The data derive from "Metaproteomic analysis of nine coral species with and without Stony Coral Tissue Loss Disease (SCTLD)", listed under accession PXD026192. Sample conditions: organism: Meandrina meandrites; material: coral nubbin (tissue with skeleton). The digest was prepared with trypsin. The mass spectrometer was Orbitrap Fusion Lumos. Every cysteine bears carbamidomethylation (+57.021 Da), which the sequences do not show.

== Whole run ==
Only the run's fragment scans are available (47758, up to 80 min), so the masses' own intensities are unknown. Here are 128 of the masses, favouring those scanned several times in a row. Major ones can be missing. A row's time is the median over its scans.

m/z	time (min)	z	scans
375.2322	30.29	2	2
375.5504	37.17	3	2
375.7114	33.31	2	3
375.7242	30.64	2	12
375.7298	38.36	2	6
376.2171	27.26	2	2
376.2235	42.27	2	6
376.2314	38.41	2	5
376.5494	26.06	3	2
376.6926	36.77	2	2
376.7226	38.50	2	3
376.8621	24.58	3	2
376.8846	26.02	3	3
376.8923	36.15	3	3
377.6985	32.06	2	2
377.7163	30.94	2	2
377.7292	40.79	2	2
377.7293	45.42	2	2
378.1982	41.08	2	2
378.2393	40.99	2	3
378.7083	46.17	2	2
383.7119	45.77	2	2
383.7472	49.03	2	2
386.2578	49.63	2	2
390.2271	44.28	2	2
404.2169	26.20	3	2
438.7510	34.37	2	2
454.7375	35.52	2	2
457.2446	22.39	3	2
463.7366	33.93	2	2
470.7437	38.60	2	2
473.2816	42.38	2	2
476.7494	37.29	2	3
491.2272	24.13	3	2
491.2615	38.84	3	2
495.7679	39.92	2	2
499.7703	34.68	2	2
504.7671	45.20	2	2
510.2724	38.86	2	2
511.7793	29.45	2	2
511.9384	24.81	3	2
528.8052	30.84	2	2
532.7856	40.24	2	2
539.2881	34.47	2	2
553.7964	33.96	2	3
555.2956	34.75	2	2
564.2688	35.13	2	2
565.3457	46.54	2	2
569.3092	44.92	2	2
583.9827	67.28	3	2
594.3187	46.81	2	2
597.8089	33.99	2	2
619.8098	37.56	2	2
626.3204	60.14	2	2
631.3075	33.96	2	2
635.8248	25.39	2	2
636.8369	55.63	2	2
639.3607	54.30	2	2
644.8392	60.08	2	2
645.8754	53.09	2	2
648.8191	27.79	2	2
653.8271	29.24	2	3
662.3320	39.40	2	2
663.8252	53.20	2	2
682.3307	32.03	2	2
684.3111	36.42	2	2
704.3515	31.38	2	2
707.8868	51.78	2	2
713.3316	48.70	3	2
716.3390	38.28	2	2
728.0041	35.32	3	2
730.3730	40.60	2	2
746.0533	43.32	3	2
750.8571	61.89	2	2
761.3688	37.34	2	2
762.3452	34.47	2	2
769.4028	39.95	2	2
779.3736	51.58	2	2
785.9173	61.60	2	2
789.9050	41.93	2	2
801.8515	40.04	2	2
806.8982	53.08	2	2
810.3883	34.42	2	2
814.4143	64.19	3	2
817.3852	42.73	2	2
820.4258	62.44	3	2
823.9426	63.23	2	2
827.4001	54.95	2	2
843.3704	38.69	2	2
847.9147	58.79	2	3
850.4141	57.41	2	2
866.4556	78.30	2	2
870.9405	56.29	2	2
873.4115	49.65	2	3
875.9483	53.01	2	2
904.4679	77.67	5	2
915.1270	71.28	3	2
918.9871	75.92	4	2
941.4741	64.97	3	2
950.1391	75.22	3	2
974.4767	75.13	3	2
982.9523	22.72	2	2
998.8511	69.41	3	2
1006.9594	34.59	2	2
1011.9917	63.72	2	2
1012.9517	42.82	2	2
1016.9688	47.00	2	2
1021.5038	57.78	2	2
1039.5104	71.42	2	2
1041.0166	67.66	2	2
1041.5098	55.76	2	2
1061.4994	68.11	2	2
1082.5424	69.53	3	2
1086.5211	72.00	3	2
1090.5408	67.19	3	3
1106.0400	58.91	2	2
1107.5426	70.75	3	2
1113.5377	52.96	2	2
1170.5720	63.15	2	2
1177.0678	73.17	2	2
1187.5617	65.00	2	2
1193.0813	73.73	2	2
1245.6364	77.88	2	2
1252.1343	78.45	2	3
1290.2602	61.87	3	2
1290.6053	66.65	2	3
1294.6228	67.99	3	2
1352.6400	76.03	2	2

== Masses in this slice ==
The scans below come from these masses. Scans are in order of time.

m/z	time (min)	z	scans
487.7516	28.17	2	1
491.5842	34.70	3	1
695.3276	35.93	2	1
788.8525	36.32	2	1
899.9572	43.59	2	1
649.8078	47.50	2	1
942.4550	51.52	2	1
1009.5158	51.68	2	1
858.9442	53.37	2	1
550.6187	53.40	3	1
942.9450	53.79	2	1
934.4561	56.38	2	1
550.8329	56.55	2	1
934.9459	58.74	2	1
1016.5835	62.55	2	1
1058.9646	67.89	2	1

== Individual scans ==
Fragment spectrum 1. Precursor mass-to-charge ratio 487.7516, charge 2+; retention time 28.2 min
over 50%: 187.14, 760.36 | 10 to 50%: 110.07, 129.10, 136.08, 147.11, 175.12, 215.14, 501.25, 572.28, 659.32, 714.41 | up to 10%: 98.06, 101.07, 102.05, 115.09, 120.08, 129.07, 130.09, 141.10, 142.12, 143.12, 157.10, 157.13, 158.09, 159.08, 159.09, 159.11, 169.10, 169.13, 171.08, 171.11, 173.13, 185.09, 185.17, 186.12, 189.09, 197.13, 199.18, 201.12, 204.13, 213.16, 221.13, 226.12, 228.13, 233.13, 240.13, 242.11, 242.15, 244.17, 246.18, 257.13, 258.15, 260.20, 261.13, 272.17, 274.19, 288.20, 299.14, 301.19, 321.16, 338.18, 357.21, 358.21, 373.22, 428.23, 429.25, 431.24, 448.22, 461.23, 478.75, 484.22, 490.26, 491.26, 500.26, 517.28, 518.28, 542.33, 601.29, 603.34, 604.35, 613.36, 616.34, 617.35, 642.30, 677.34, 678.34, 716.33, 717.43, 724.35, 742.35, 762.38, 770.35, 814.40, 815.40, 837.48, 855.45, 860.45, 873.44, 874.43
Peak labels: 136.08 [immonium Y], 158.09 [y1-NH3], 159.08 [internal-SA], 171.08 [internal-TS-H2O], 175.12 [y1], 187.14 [a2], 189.09 [internal-TS], 197.13 [b2-H2O], 215.14 [b2], 321.16 [y2-NH3], 338.18 [y2], 428.23 [y7-H2O^2], 478.75 [parent-H2O^2], 484.22 [y3-NH3], 501.25 [y3], 572.28 [y4], 642.30 [y5-NH3], 659.32 [y5], 742.35 [y6-H2O], 760.36 [y6], 855.45 [y7-H2O], 873.44 [y7]
Possible sequences:
1) TLTSAYYR: confident, 99%
Likely interfering peptide: M[+15.9949]LTALAGGPK/2 at m/z 487.77, with 147.11 [y1], 244.17 [y2], 261.13 [b2], 301.19 [y3], 358.21 [y4], 429.25 [y5], 542.33 [y6]

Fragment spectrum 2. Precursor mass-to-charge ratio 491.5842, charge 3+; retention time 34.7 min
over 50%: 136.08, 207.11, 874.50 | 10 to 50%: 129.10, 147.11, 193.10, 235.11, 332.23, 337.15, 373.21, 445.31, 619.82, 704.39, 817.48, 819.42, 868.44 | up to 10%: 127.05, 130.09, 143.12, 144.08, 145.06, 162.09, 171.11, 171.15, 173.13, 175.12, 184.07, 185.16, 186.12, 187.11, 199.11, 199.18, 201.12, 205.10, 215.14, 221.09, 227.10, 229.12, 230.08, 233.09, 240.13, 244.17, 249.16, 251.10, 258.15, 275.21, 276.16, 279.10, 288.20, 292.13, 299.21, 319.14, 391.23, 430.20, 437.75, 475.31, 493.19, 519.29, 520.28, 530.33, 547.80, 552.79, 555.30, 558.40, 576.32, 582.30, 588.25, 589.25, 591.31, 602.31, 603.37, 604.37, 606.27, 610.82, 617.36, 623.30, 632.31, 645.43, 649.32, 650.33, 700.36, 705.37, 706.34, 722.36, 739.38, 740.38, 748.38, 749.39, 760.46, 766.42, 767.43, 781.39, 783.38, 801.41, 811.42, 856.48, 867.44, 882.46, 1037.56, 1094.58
Peak labels: 127.05 [internal-GS-H2O], 129.10 [y1-H2O], 130.09 [y1-NH3], 136.08 [immonium Y], 143.12 [internal-LG-CO], 145.06 [internal-GS], 147.11 [y1], 171.11 [internal-LG], 173.13 [internal-SL-CO], 186.12 [internal-GK], 193.10 [internal-GY-CO], 201.12 [internal-SL], 205.10 [internal-FG], 207.11 [a2], 221.09 [internal-GY], 230.08 [internal-GGN[+0.9840]], 235.11 [b2], 275.21 [y2], 292.13 [b3], 299.21 [internal-LGK], 332.23 [y3], 437.75 [y9^2], 445.31 [y4], 519.29 [y10^2], 547.80 [y11^2], 558.40 [y5], 582.30 [y12-H2O^2], 591.31 [y12^2], 610.82 [y13-H2O^2], 619.82 [y13^2], 645.43 [y6], 760.46 [y7], 817.48 [y8], 856.48 [y9-H2O], 874.50 [y9], 1037.56 [y10], 1094.58 [y11]
Possible sequences:
1) SFGSGYGGN[+0.9840]SLLGKK: confident, 99%

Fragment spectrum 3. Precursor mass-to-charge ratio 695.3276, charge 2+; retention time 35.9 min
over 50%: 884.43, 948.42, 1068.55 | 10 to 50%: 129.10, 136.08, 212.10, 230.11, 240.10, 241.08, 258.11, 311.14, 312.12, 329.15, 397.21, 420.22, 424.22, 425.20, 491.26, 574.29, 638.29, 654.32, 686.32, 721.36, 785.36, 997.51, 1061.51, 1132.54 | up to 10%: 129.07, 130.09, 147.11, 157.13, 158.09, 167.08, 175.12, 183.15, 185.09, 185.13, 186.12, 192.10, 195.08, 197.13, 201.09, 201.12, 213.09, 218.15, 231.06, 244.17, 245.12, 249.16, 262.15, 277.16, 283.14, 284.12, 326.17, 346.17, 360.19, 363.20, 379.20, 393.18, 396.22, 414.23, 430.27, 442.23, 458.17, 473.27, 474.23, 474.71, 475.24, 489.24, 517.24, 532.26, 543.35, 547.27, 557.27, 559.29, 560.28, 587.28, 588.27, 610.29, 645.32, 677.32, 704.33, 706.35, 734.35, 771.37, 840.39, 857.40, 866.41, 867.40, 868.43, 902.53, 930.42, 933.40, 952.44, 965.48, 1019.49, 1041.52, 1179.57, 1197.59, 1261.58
Peak labels: -
Possible sequences: unknown

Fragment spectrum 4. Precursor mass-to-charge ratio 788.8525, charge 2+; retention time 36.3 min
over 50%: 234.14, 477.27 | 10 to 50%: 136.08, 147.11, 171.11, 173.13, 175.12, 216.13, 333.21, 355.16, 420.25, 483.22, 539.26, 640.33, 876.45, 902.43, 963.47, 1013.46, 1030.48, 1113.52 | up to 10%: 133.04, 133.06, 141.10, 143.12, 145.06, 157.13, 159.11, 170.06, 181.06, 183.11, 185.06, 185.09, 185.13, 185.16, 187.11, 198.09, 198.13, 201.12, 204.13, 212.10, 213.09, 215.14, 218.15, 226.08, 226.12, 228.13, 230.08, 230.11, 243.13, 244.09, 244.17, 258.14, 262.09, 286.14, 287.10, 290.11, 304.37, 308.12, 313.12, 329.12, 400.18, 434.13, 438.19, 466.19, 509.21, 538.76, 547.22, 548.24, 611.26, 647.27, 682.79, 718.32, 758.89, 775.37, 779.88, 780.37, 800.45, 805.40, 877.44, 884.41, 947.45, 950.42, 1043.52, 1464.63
Peak labels: 136.08 [immonium Y], 143.12 [a2], 145.06 [internal-GS], 147.11 [y1], 159.11 [internal-SV-CO], 171.11 [b2], 187.11 [internal-SV], 216.13 [y2-H2O], 230.08 [internal-DN], 234.14 [y2], 244.09 [internal-QD], 258.14 [a3], 262.09 [internal-NM[+15.9949]], 286.14 [b3], 287.10 [internal-GDN], 290.11 [internal-YGS-H2O], 308.12 [internal-YGS], 333.21 [y3], 400.18 [b4], 420.25 [y4], 434.13 [internal-GDNM[+15.9949]], 477.27 [y5], 483.22 [b5-CH4SO], 547.22 [b5], 640.33 [y6], 884.41 [y8-H2O], 902.43 [y8], 1013.46 [y9-NH3], 1030.48 [y9], 1113.52 [y10-CH4SO]
Possible sequences:
1) LGDNM[+15.9949]QDFYGSVSK: confident, 99%

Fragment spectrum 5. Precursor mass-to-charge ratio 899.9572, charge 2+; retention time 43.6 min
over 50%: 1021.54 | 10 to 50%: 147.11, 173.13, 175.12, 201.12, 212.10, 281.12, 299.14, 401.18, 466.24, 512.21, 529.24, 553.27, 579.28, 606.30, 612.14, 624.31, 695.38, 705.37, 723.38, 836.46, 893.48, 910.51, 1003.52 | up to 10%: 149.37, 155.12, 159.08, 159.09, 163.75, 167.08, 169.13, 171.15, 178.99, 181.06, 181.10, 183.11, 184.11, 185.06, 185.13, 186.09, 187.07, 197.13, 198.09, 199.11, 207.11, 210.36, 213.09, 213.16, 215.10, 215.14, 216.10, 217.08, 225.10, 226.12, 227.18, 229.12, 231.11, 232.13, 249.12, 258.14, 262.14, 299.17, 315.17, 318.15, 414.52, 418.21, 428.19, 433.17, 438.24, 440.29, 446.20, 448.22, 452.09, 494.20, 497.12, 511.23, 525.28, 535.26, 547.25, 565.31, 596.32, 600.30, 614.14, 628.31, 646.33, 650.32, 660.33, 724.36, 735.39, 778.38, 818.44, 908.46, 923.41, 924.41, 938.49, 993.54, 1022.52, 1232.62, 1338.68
Peak labels: 159.08 [b2], 198.09 [b3-H2O], 215.10 [y2-NH3], 216.10 [b3], 232.13 [y2], 258.14 [internal-SAV], 281.12 [internal-PNS-H2O], 299.14 [internal-PNS], 299.17 [internal-LGQ], 315.17 [y3-H2O], 438.24 [b10-H2O^2], 446.20 [internal-PNSF], 466.24 [b5], 525.28 [a6], 535.26 [b6-H2O], 547.25 [internal-PNSFT], 553.27 [b6], 596.32 [a7], 606.30 [b7-H2O], 624.31 [b7], 660.33 [b14^2], 695.38 [a8], 705.37 [b8-H2O], 723.38 [b8], 778.38 [y7], 818.44 [b9-H2O], 836.46 [b9], 893.48 [b10], 993.54 [a11], 1003.52 [b11-H2O], 1021.54 [b11], 1232.62 [b13]
Possible sequences:
1) GTGLHSAVLGQPNSFTVN: confident, 99%

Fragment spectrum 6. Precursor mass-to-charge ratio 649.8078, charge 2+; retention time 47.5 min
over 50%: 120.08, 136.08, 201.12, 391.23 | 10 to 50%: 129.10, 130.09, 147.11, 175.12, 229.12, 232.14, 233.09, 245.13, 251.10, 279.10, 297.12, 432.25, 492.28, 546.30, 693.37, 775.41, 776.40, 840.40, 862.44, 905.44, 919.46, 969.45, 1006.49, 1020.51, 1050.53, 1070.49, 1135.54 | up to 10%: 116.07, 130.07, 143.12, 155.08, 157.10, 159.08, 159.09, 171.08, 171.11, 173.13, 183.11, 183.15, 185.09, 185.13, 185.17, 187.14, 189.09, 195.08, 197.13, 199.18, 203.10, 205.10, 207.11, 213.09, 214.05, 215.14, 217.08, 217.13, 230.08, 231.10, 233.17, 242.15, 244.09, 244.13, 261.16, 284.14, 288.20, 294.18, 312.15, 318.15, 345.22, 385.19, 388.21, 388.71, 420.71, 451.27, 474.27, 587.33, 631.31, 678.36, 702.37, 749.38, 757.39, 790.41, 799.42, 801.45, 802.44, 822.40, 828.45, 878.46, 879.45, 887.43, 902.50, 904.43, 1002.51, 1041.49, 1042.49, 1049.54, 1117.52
Peak labels: 120.08 [immonium F], 175.12 [y1], 201.12 [a2], 229.12 [b2], 232.14 [y2], 312.15 [b3-H2O], 345.22 [y3], 388.71 [y7-CH4SO^2], 420.71 [y7^2], 432.25 [y4], 546.30 [y5], 693.37 [y6], 776.40 [y7-CH4SO], 822.40 [y7-H2O], 840.40 [y7], 905.44 [y8-CH4SO], 969.45 [y8], 1006.49 [y9-CH4SO], 1070.49 [y9]
Possible sequences:
1) DLTEM[+15.9949]FNSLGR: confident, 99%

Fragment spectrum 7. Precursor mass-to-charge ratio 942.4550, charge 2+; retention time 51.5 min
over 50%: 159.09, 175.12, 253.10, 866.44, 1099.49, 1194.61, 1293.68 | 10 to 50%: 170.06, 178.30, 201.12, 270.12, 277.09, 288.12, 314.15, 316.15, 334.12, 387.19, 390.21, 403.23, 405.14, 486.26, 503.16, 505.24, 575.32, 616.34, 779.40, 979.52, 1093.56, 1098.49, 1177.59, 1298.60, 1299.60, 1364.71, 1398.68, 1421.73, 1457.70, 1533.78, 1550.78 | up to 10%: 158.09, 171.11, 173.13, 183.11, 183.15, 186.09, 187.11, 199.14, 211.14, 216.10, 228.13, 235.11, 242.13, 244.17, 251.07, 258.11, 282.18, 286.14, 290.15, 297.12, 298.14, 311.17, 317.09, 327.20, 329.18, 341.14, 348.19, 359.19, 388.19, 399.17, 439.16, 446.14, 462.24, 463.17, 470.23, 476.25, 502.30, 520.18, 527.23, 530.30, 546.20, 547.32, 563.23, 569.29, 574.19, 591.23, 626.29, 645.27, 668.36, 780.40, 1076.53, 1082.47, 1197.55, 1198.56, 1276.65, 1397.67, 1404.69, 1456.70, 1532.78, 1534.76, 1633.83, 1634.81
Peak labels: 158.09 [y1-NH3], 159.09 [immonium W], 171.11 [internal-AV], 173.13 [internal-VT-CO], 175.12 [y1], 183.11 [internal-VT-H2O], 201.12 [internal-VT], 216.10 [internal-TN], 228.13 [internal-NI], 258.11 [internal-EGA], 270.12 [b2-CH4SO], 277.09 [internal-M[+15.9949]E], 290.15 [y2], 311.17 [internal-TNI-H2O], 327.20 [internal-NVL], 329.18 [internal-TNI], 334.12 [b2], 399.17 [b3-CH4SO], 403.23 [y3], 405.14 [internal-M[+15.9949]EGA], 463.17 [b3], 502.30 [y4], 520.18 [b4], 591.23 [b5], 616.34 [y5], 626.29 [b6-CH4SO], 779.40 [y6], 866.44 [y7], 979.52 [y8], 1076.53 [y9-NH3], 1093.56 [y9], 1177.59 [y10-NH3], 1194.61 [y10], 1276.65 [y11-NH3], 1293.68 [y11], 1364.71 [y12], 1421.73 [y13], 1532.78 [y14-H2O], 1533.78 [y14-H2O M+1], 1550.78 [y14]
Possible sequences:
1) WM[+15.9949]EGAVTNISYNVLDR: confident, 99%

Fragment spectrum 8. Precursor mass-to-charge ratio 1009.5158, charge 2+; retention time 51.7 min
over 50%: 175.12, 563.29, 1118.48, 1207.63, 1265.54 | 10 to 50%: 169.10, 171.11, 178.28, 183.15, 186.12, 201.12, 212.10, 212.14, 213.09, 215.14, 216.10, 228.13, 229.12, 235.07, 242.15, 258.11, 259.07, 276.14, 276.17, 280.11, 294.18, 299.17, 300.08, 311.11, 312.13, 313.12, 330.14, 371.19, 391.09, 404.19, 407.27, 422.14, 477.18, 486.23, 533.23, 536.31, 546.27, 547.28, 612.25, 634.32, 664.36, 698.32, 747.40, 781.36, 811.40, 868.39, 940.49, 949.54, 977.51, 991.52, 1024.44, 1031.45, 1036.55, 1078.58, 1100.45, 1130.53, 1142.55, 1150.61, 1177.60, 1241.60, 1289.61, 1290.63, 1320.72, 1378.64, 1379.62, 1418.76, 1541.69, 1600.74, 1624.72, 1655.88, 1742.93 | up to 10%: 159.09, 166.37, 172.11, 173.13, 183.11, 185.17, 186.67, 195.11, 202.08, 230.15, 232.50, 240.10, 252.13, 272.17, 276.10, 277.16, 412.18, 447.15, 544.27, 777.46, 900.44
Peak labels: 212.14 [b2-CH4SO], 276.14 [b2], 277.16 [y2-NH3], 294.18 [y2], 299.17 [b3-CH4SO], 407.27 [y3], 533.23 [b5-H2O], 536.31 [y4], 634.32 [b6-CH4SO], 664.36 [y5], 698.32 [b6], 747.40 [b7-CH4SO], 777.46 [y6], 811.40 [b7], 949.54 [y8], 1036.55 [y9], 1150.61 [y10], 1207.63 [y11], 1241.60 [b12], 1320.72 [y12], 1655.88 [y15], 1742.93 [y16]
Possible sequences:
1) KM[+15.9949]SSTFIGNSTAIQELFK: confident, 99%

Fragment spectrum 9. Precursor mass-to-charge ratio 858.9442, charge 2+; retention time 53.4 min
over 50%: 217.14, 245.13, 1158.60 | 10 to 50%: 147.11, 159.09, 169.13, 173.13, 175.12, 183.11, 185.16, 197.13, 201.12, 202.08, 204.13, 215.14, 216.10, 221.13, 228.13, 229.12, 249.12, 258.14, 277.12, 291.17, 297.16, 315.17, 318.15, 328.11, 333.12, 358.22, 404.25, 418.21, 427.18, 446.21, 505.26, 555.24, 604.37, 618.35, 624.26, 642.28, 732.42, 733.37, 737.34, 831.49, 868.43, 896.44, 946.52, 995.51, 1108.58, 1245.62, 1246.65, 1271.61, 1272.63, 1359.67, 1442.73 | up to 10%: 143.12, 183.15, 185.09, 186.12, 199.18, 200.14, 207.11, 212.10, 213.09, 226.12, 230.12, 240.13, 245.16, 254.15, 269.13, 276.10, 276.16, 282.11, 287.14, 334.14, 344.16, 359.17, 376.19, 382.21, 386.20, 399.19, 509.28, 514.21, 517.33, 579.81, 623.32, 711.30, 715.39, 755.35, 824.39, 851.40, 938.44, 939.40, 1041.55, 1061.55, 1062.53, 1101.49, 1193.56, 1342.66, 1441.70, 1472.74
Peak labels: 147.11 [y1], 186.12 [y2-H2O], 204.13 [y2], 217.14 [a2], 240.13 [internal-ISG-H2O], 245.13 [b2], 258.14 [internal-ISG], 291.17 [y3], 297.16 [internal-LNS-H2O], 315.17 [internal-LNS], 328.11 [internal-PDD], 358.22 [b3], 359.17 [internal-MLN], 404.25 [y4], 427.18 [internal-PDDV], 446.21 [internal-MLNS], 517.33 [y5], 555.24 [internal-PDDVQ], 579.81 [y11^2], 604.37 [y6], 623.32 [y12^2], 715.39 [y7-NH3], 732.42 [y7], 831.49 [y8], 946.52 [y9], 1061.55 [y10], 1158.60 [y11], 1245.62 [y12], 1342.66 [y13-NH3], 1359.67 [y13], 1472.74 [y14]
Possible sequences:
1) IMLNSPDDVQSIISGK: confident, 99%

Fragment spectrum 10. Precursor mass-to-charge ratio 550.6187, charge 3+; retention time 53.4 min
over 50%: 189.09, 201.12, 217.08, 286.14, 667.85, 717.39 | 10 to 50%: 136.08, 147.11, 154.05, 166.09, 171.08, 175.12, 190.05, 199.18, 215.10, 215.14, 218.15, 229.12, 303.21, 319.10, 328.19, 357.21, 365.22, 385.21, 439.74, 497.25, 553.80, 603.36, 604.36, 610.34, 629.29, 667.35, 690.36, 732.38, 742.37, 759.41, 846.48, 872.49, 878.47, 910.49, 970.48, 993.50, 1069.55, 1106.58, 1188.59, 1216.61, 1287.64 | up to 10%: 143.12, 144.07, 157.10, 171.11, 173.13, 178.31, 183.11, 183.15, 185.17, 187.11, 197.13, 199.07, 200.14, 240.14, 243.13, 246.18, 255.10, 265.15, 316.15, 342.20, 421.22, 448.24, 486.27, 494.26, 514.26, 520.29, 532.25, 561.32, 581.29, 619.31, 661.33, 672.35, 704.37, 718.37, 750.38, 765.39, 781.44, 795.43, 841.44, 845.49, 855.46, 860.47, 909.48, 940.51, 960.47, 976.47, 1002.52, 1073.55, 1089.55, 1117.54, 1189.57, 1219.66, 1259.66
Peak labels: 147.11 [y1], 183.11 [y3^2], 187.11 [internal-VD-CO], 189.09 [a2], 199.07 [b2-H2O], 200.14 [y2-H2O], 201.12 [y2-NH3], 215.10 [internal-VD], 217.08 [b2], 218.15 [y2], 229.12 [internal-EV], 316.15 [b3], 328.19 [internal-VDL], 342.20 [internal-DLL], 365.22 [y3], 439.74 [y7^2], 494.26 [y4], 497.25 [y8^2], 514.26 [internal-IRDE], 553.80 [y9^2], 610.34 [y10^2], 667.85 [y11^2], 717.39 [y12^2], 765.39 [y6], 860.47 [y7-H2O], 878.47 [y7], 976.47 [y8-NH3], 993.50 [y8], 1089.55 [y9-NH3], 1106.58 [y9], 1219.66 [y10]
Possible sequences:
1) SEVDLLDIRDEFAK: confident, 99%

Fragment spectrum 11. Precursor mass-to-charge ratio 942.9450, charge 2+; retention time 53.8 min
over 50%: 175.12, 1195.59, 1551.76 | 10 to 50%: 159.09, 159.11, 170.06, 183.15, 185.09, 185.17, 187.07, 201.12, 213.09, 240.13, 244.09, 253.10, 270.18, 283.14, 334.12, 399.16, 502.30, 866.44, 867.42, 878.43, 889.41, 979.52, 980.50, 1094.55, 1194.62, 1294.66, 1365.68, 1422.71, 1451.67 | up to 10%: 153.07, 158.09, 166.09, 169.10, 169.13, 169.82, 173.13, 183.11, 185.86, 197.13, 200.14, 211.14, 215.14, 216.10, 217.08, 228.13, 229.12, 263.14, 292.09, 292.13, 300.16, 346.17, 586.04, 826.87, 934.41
Relative to scan 7, the neutral mass is about 0.98 Da heavier. Shared peaks include scan 7's b2, y1 and y4. Moved by the same mass: scan 7's y7 to 867.42, y8 to 980.50, y9 to 1094.55, y10 to 1195.59, y11 to 1294.66.
Peak labels: 158.09 [y1-NH3], 159.09 [immonium W], 173.13 [internal-VT-CO], 175.12 [y1], 183.11 [internal-VT-H2O], 187.07 [internal-EG], 200.14 [internal-NI-CO], 201.12 [internal-VT], 216.10 [internal-TN], 228.13 [internal-NI], 229.12 [internal-LD], 334.12 [b2], 399.16 [b3-CH4SO], 502.30 [y4], 867.42 [y7], 934.41 [parent-NH3^2], 980.50 [y8], 1094.55 [y9], 1195.59 [y10], 1294.66 [y11], 1365.68 [y12], 1422.71 [y13], 1551.76 [y14]
Possible sequences:
1) WM[+15.9949]EGAVTNISYN[+0.9840]VLDR: likely, 75%
2) WM[+15.9949]EGAVTN[+0.9840]ISYNVLDR: unlikely, 20%
The site of the modification is ambiguous.

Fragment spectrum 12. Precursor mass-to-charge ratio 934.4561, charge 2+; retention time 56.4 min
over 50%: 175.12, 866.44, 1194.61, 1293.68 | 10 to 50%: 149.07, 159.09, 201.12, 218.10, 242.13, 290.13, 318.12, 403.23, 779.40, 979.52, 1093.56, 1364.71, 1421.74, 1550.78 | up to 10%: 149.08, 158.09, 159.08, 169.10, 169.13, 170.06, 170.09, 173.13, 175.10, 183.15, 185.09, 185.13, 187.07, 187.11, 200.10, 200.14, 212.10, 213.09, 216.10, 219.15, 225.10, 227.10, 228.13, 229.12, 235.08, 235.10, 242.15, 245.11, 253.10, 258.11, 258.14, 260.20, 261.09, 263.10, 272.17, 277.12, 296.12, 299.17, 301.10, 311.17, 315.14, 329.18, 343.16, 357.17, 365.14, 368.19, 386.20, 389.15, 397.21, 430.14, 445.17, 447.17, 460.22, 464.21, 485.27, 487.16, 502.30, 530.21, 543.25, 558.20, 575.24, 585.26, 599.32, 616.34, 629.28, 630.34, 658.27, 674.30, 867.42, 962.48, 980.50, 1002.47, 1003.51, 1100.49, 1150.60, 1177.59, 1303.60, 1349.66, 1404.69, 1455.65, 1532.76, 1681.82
Relative to scan 7, the neutral mass is about 16.00 Da lighter. Shared peaks include scan 7's y7, y8, y9, y10, y11, y12, y13 and y14. Moved by the same mass: scan 7's b3 to 447.17.
Peak labels: 158.09 [y1-NH3], 159.08 [internal-EG-CO], 159.09 [immonium W], 173.13 [internal-VT-CO], 175.12 [y1], 187.07 [internal-EG], 200.14 [internal-NI-CO], 201.12 [internal-VT], 216.10 [internal-TN], 228.13 [internal-NI], 229.12 [internal-LD], 258.11 [internal-EGA], 261.09 [internal-ME], 290.13 [a2], 311.17 [internal-TNI-H2O], 329.18 [internal-TNI], 357.17 [internal-EGAV], 365.14 [internal-SYN], 386.20 [y3-NH3], 389.15 [internal-MEGA], 403.23 [y3], 447.17 [b3], 485.27 [y4-NH3], 502.30 [y4], 599.32 [y5-NH3], 616.34 [y5], 779.40 [y6], 866.44 [y7], 979.52 [y8], 1002.47 [b9], 1093.56 [y9], 1177.59 [y10-NH3], 1194.61 [y10], 1293.68 [y11], 1364.71 [y12], 1421.74 [y13], 1532.76 [y14-H2O], 1550.78 [y14], 1681.82 [y15]
Possible sequences:
1) WMEGAVTNISYNVLDR: confident, 99%

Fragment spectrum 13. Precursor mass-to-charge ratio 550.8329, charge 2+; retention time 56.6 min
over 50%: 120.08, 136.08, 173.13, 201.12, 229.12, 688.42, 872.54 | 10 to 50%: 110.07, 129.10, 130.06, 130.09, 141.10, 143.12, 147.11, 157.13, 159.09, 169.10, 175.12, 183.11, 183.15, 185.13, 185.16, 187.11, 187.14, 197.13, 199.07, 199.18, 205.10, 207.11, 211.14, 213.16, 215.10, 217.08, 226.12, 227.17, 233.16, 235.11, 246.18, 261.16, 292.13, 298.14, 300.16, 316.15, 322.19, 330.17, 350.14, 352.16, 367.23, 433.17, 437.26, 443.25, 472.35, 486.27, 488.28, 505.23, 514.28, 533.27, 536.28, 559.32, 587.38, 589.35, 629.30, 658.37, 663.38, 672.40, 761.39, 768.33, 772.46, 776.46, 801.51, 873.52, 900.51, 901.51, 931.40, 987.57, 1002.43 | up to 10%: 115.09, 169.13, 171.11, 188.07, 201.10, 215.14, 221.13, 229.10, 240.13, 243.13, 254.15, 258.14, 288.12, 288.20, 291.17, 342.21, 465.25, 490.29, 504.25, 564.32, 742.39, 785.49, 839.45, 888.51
Peak labels: 129.10 [y1-H2O], 130.09 [y1-NH3], 147.11 [y1], 201.12 [a2], 229.12 [b2], 246.18 [y2], 300.16 [b3], 330.17 [internal-LTD], 443.25 [internal-LTDL], 472.35 [y4], 514.28 [b5], 587.38 [y5], 629.30 [b6], 688.42 [y6], 742.39 [b7], 801.51 [y7], 872.54 [y8], 987.57 [y9]
Possible sequences:
1) LDALTDLLVK: confident, 99%

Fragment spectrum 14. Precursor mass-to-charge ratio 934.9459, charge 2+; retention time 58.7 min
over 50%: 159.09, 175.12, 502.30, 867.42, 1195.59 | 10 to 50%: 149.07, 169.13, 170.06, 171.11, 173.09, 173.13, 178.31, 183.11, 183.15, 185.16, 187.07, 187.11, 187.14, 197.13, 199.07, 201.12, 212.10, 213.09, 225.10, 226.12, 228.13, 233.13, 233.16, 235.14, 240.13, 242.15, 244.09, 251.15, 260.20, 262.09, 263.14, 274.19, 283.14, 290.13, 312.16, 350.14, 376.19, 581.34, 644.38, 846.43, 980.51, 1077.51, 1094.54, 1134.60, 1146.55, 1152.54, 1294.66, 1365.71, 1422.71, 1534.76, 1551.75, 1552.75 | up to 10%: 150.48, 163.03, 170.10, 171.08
Compared with scan 12, this peptide measures about 0.98 Da heavier. Recurring here: scan 12's y1 and y4. Moved by the same mass: scan 12's y7 to 867.42, y8 to 980.51, y9 to 1094.54, y10 to 1195.59, y11 to 1294.66.
Peak labels: 159.09 [immonium W], 171.11 [internal-AV], 173.13 [internal-VT-CO], 175.12 [y1], 183.11 [internal-VT-H2O], 187.07 [internal-EG], 201.12 [internal-VT], 228.13 [internal-NI], 290.13 [a2], 502.30 [y4], 867.42 [y7], 980.51 [y8], 1077.51 [y9-NH3], 1094.54 [y9], 1195.59 [y10], 1294.66 [y11], 1365.71 [y12], 1422.71 [y13], 1534.76 [y14-NH3], 1551.75 [y14], 1552.75 [y14 M+1]
Possible sequences:
1) WMEGAVTNISYN[+0.9840]VLDR: confident, 98%

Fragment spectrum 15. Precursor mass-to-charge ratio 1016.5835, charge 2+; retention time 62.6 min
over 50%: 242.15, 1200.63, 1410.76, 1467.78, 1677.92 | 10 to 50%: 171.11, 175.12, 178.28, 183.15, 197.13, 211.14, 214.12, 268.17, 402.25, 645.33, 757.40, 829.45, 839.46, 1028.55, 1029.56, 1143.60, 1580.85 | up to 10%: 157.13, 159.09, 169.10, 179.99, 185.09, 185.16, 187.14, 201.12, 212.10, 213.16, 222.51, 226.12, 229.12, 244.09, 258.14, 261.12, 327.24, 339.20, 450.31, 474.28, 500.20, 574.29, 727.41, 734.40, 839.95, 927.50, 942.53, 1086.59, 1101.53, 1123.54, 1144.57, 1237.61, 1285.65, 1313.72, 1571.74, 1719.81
Peak labels: 171.11 [b2], 175.12 [y1], 183.15 [internal-LP-CO], 201.12 [internal-SI], 211.14 [internal-LP], 242.15 [b3], 244.09 [internal-AGD], 258.14 [internal-GSI], 268.17 [internal-PLG], 402.25 [y4], 574.29 [y6], 645.33 [y7], 734.40 [y17^2], 829.45 [y9], 839.46 [y19^2], 942.53 [y10], 1029.56 [y11], 1086.59 [y12], 1143.60 [y13], 1200.63 [y14], 1313.72 [y15], 1410.76 [y16], 1467.78 [y17], 1580.85 [y18], 1677.92 [y19]
Possible sequences:
1) AVALPLGPIGGGSIALAGDGGLR: confident, 99%

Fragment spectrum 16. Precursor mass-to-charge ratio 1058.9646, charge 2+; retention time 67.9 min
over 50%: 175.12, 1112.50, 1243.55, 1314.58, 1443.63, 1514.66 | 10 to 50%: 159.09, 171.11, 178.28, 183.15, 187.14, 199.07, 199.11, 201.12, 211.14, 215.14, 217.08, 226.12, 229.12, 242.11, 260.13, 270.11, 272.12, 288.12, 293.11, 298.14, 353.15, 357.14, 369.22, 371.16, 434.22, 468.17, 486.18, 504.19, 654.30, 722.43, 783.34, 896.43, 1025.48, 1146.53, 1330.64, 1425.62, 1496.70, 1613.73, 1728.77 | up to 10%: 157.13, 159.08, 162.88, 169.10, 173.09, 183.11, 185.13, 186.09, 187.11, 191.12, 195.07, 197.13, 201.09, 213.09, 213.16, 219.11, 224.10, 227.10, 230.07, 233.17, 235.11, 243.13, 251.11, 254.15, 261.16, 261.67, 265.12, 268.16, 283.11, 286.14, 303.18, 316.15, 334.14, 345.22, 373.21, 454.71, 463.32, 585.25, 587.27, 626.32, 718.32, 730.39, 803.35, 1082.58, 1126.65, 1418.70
Peak labels: 159.08 [internal-SA], 171.11 [internal-VA], 173.09 [internal-AT], 175.12 [y1], 199.07 [b2-H2O], 201.09 [internal-AE], 215.14 [internal-EI-CO], 217.08 [b2], 243.13 [internal-EI], 260.13 [a3], 270.11 [b3-H2O], 272.12 [internal-AEA], 288.12 [b3], 298.14 [internal-TDV-H2O], 303.18 [y2], 316.15 [internal-TDV], 371.16 [b4-H2O], 434.22 [y3], 486.18 [b5-H2O], 504.19 [b5], 585.25 [b6-H2O], 654.30 [y5], 783.34 [y6], 896.43 [y7], 1025.48 [y8], 1243.55 [y10], 1314.58 [y11], 1425.62 [y12-H2O], 1443.63 [y12], 1514.66 [y13], 1613.73 [y14], 1728.77 [y15]
Possible sequences:
1) ESATDVAEAM[+15.9949]AEIEGYMQR: confident, 99%

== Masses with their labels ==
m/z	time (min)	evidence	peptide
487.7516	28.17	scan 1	TLTSAYYR
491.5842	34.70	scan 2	SFGSGYGGN[+0.9840]SLLGKK
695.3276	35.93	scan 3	no label
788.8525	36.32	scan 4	LGDNM[+15.9949]QDFYGSVSK
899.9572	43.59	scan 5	GTGLHSAVLGQPNSFTVN
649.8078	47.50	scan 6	DLTEM[+15.9949]FNSLGR
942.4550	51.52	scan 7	WM[+15.9949]EGAVTNISYNVLDR
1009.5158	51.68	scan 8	KM[+15.9949]SSTFIGNSTAIQELFK
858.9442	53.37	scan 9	IMLNSPDDVQSIISGK
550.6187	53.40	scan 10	SEVDLLDIRDEFAK
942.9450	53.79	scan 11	WM[+15.9949]EGAVTNISYN[+0.9840]VLDR (site uncertain)
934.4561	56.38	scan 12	WMEGAVTNISYNVLDR
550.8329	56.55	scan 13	LDALTDLLVK
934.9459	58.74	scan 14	WMEGAVTNISYN[+0.9840]VLDR
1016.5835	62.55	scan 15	AVALPLGPIGGGSIALAGDGGLR
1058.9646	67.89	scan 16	ESATDVAEAM[+15.9949]AEIEGYMQR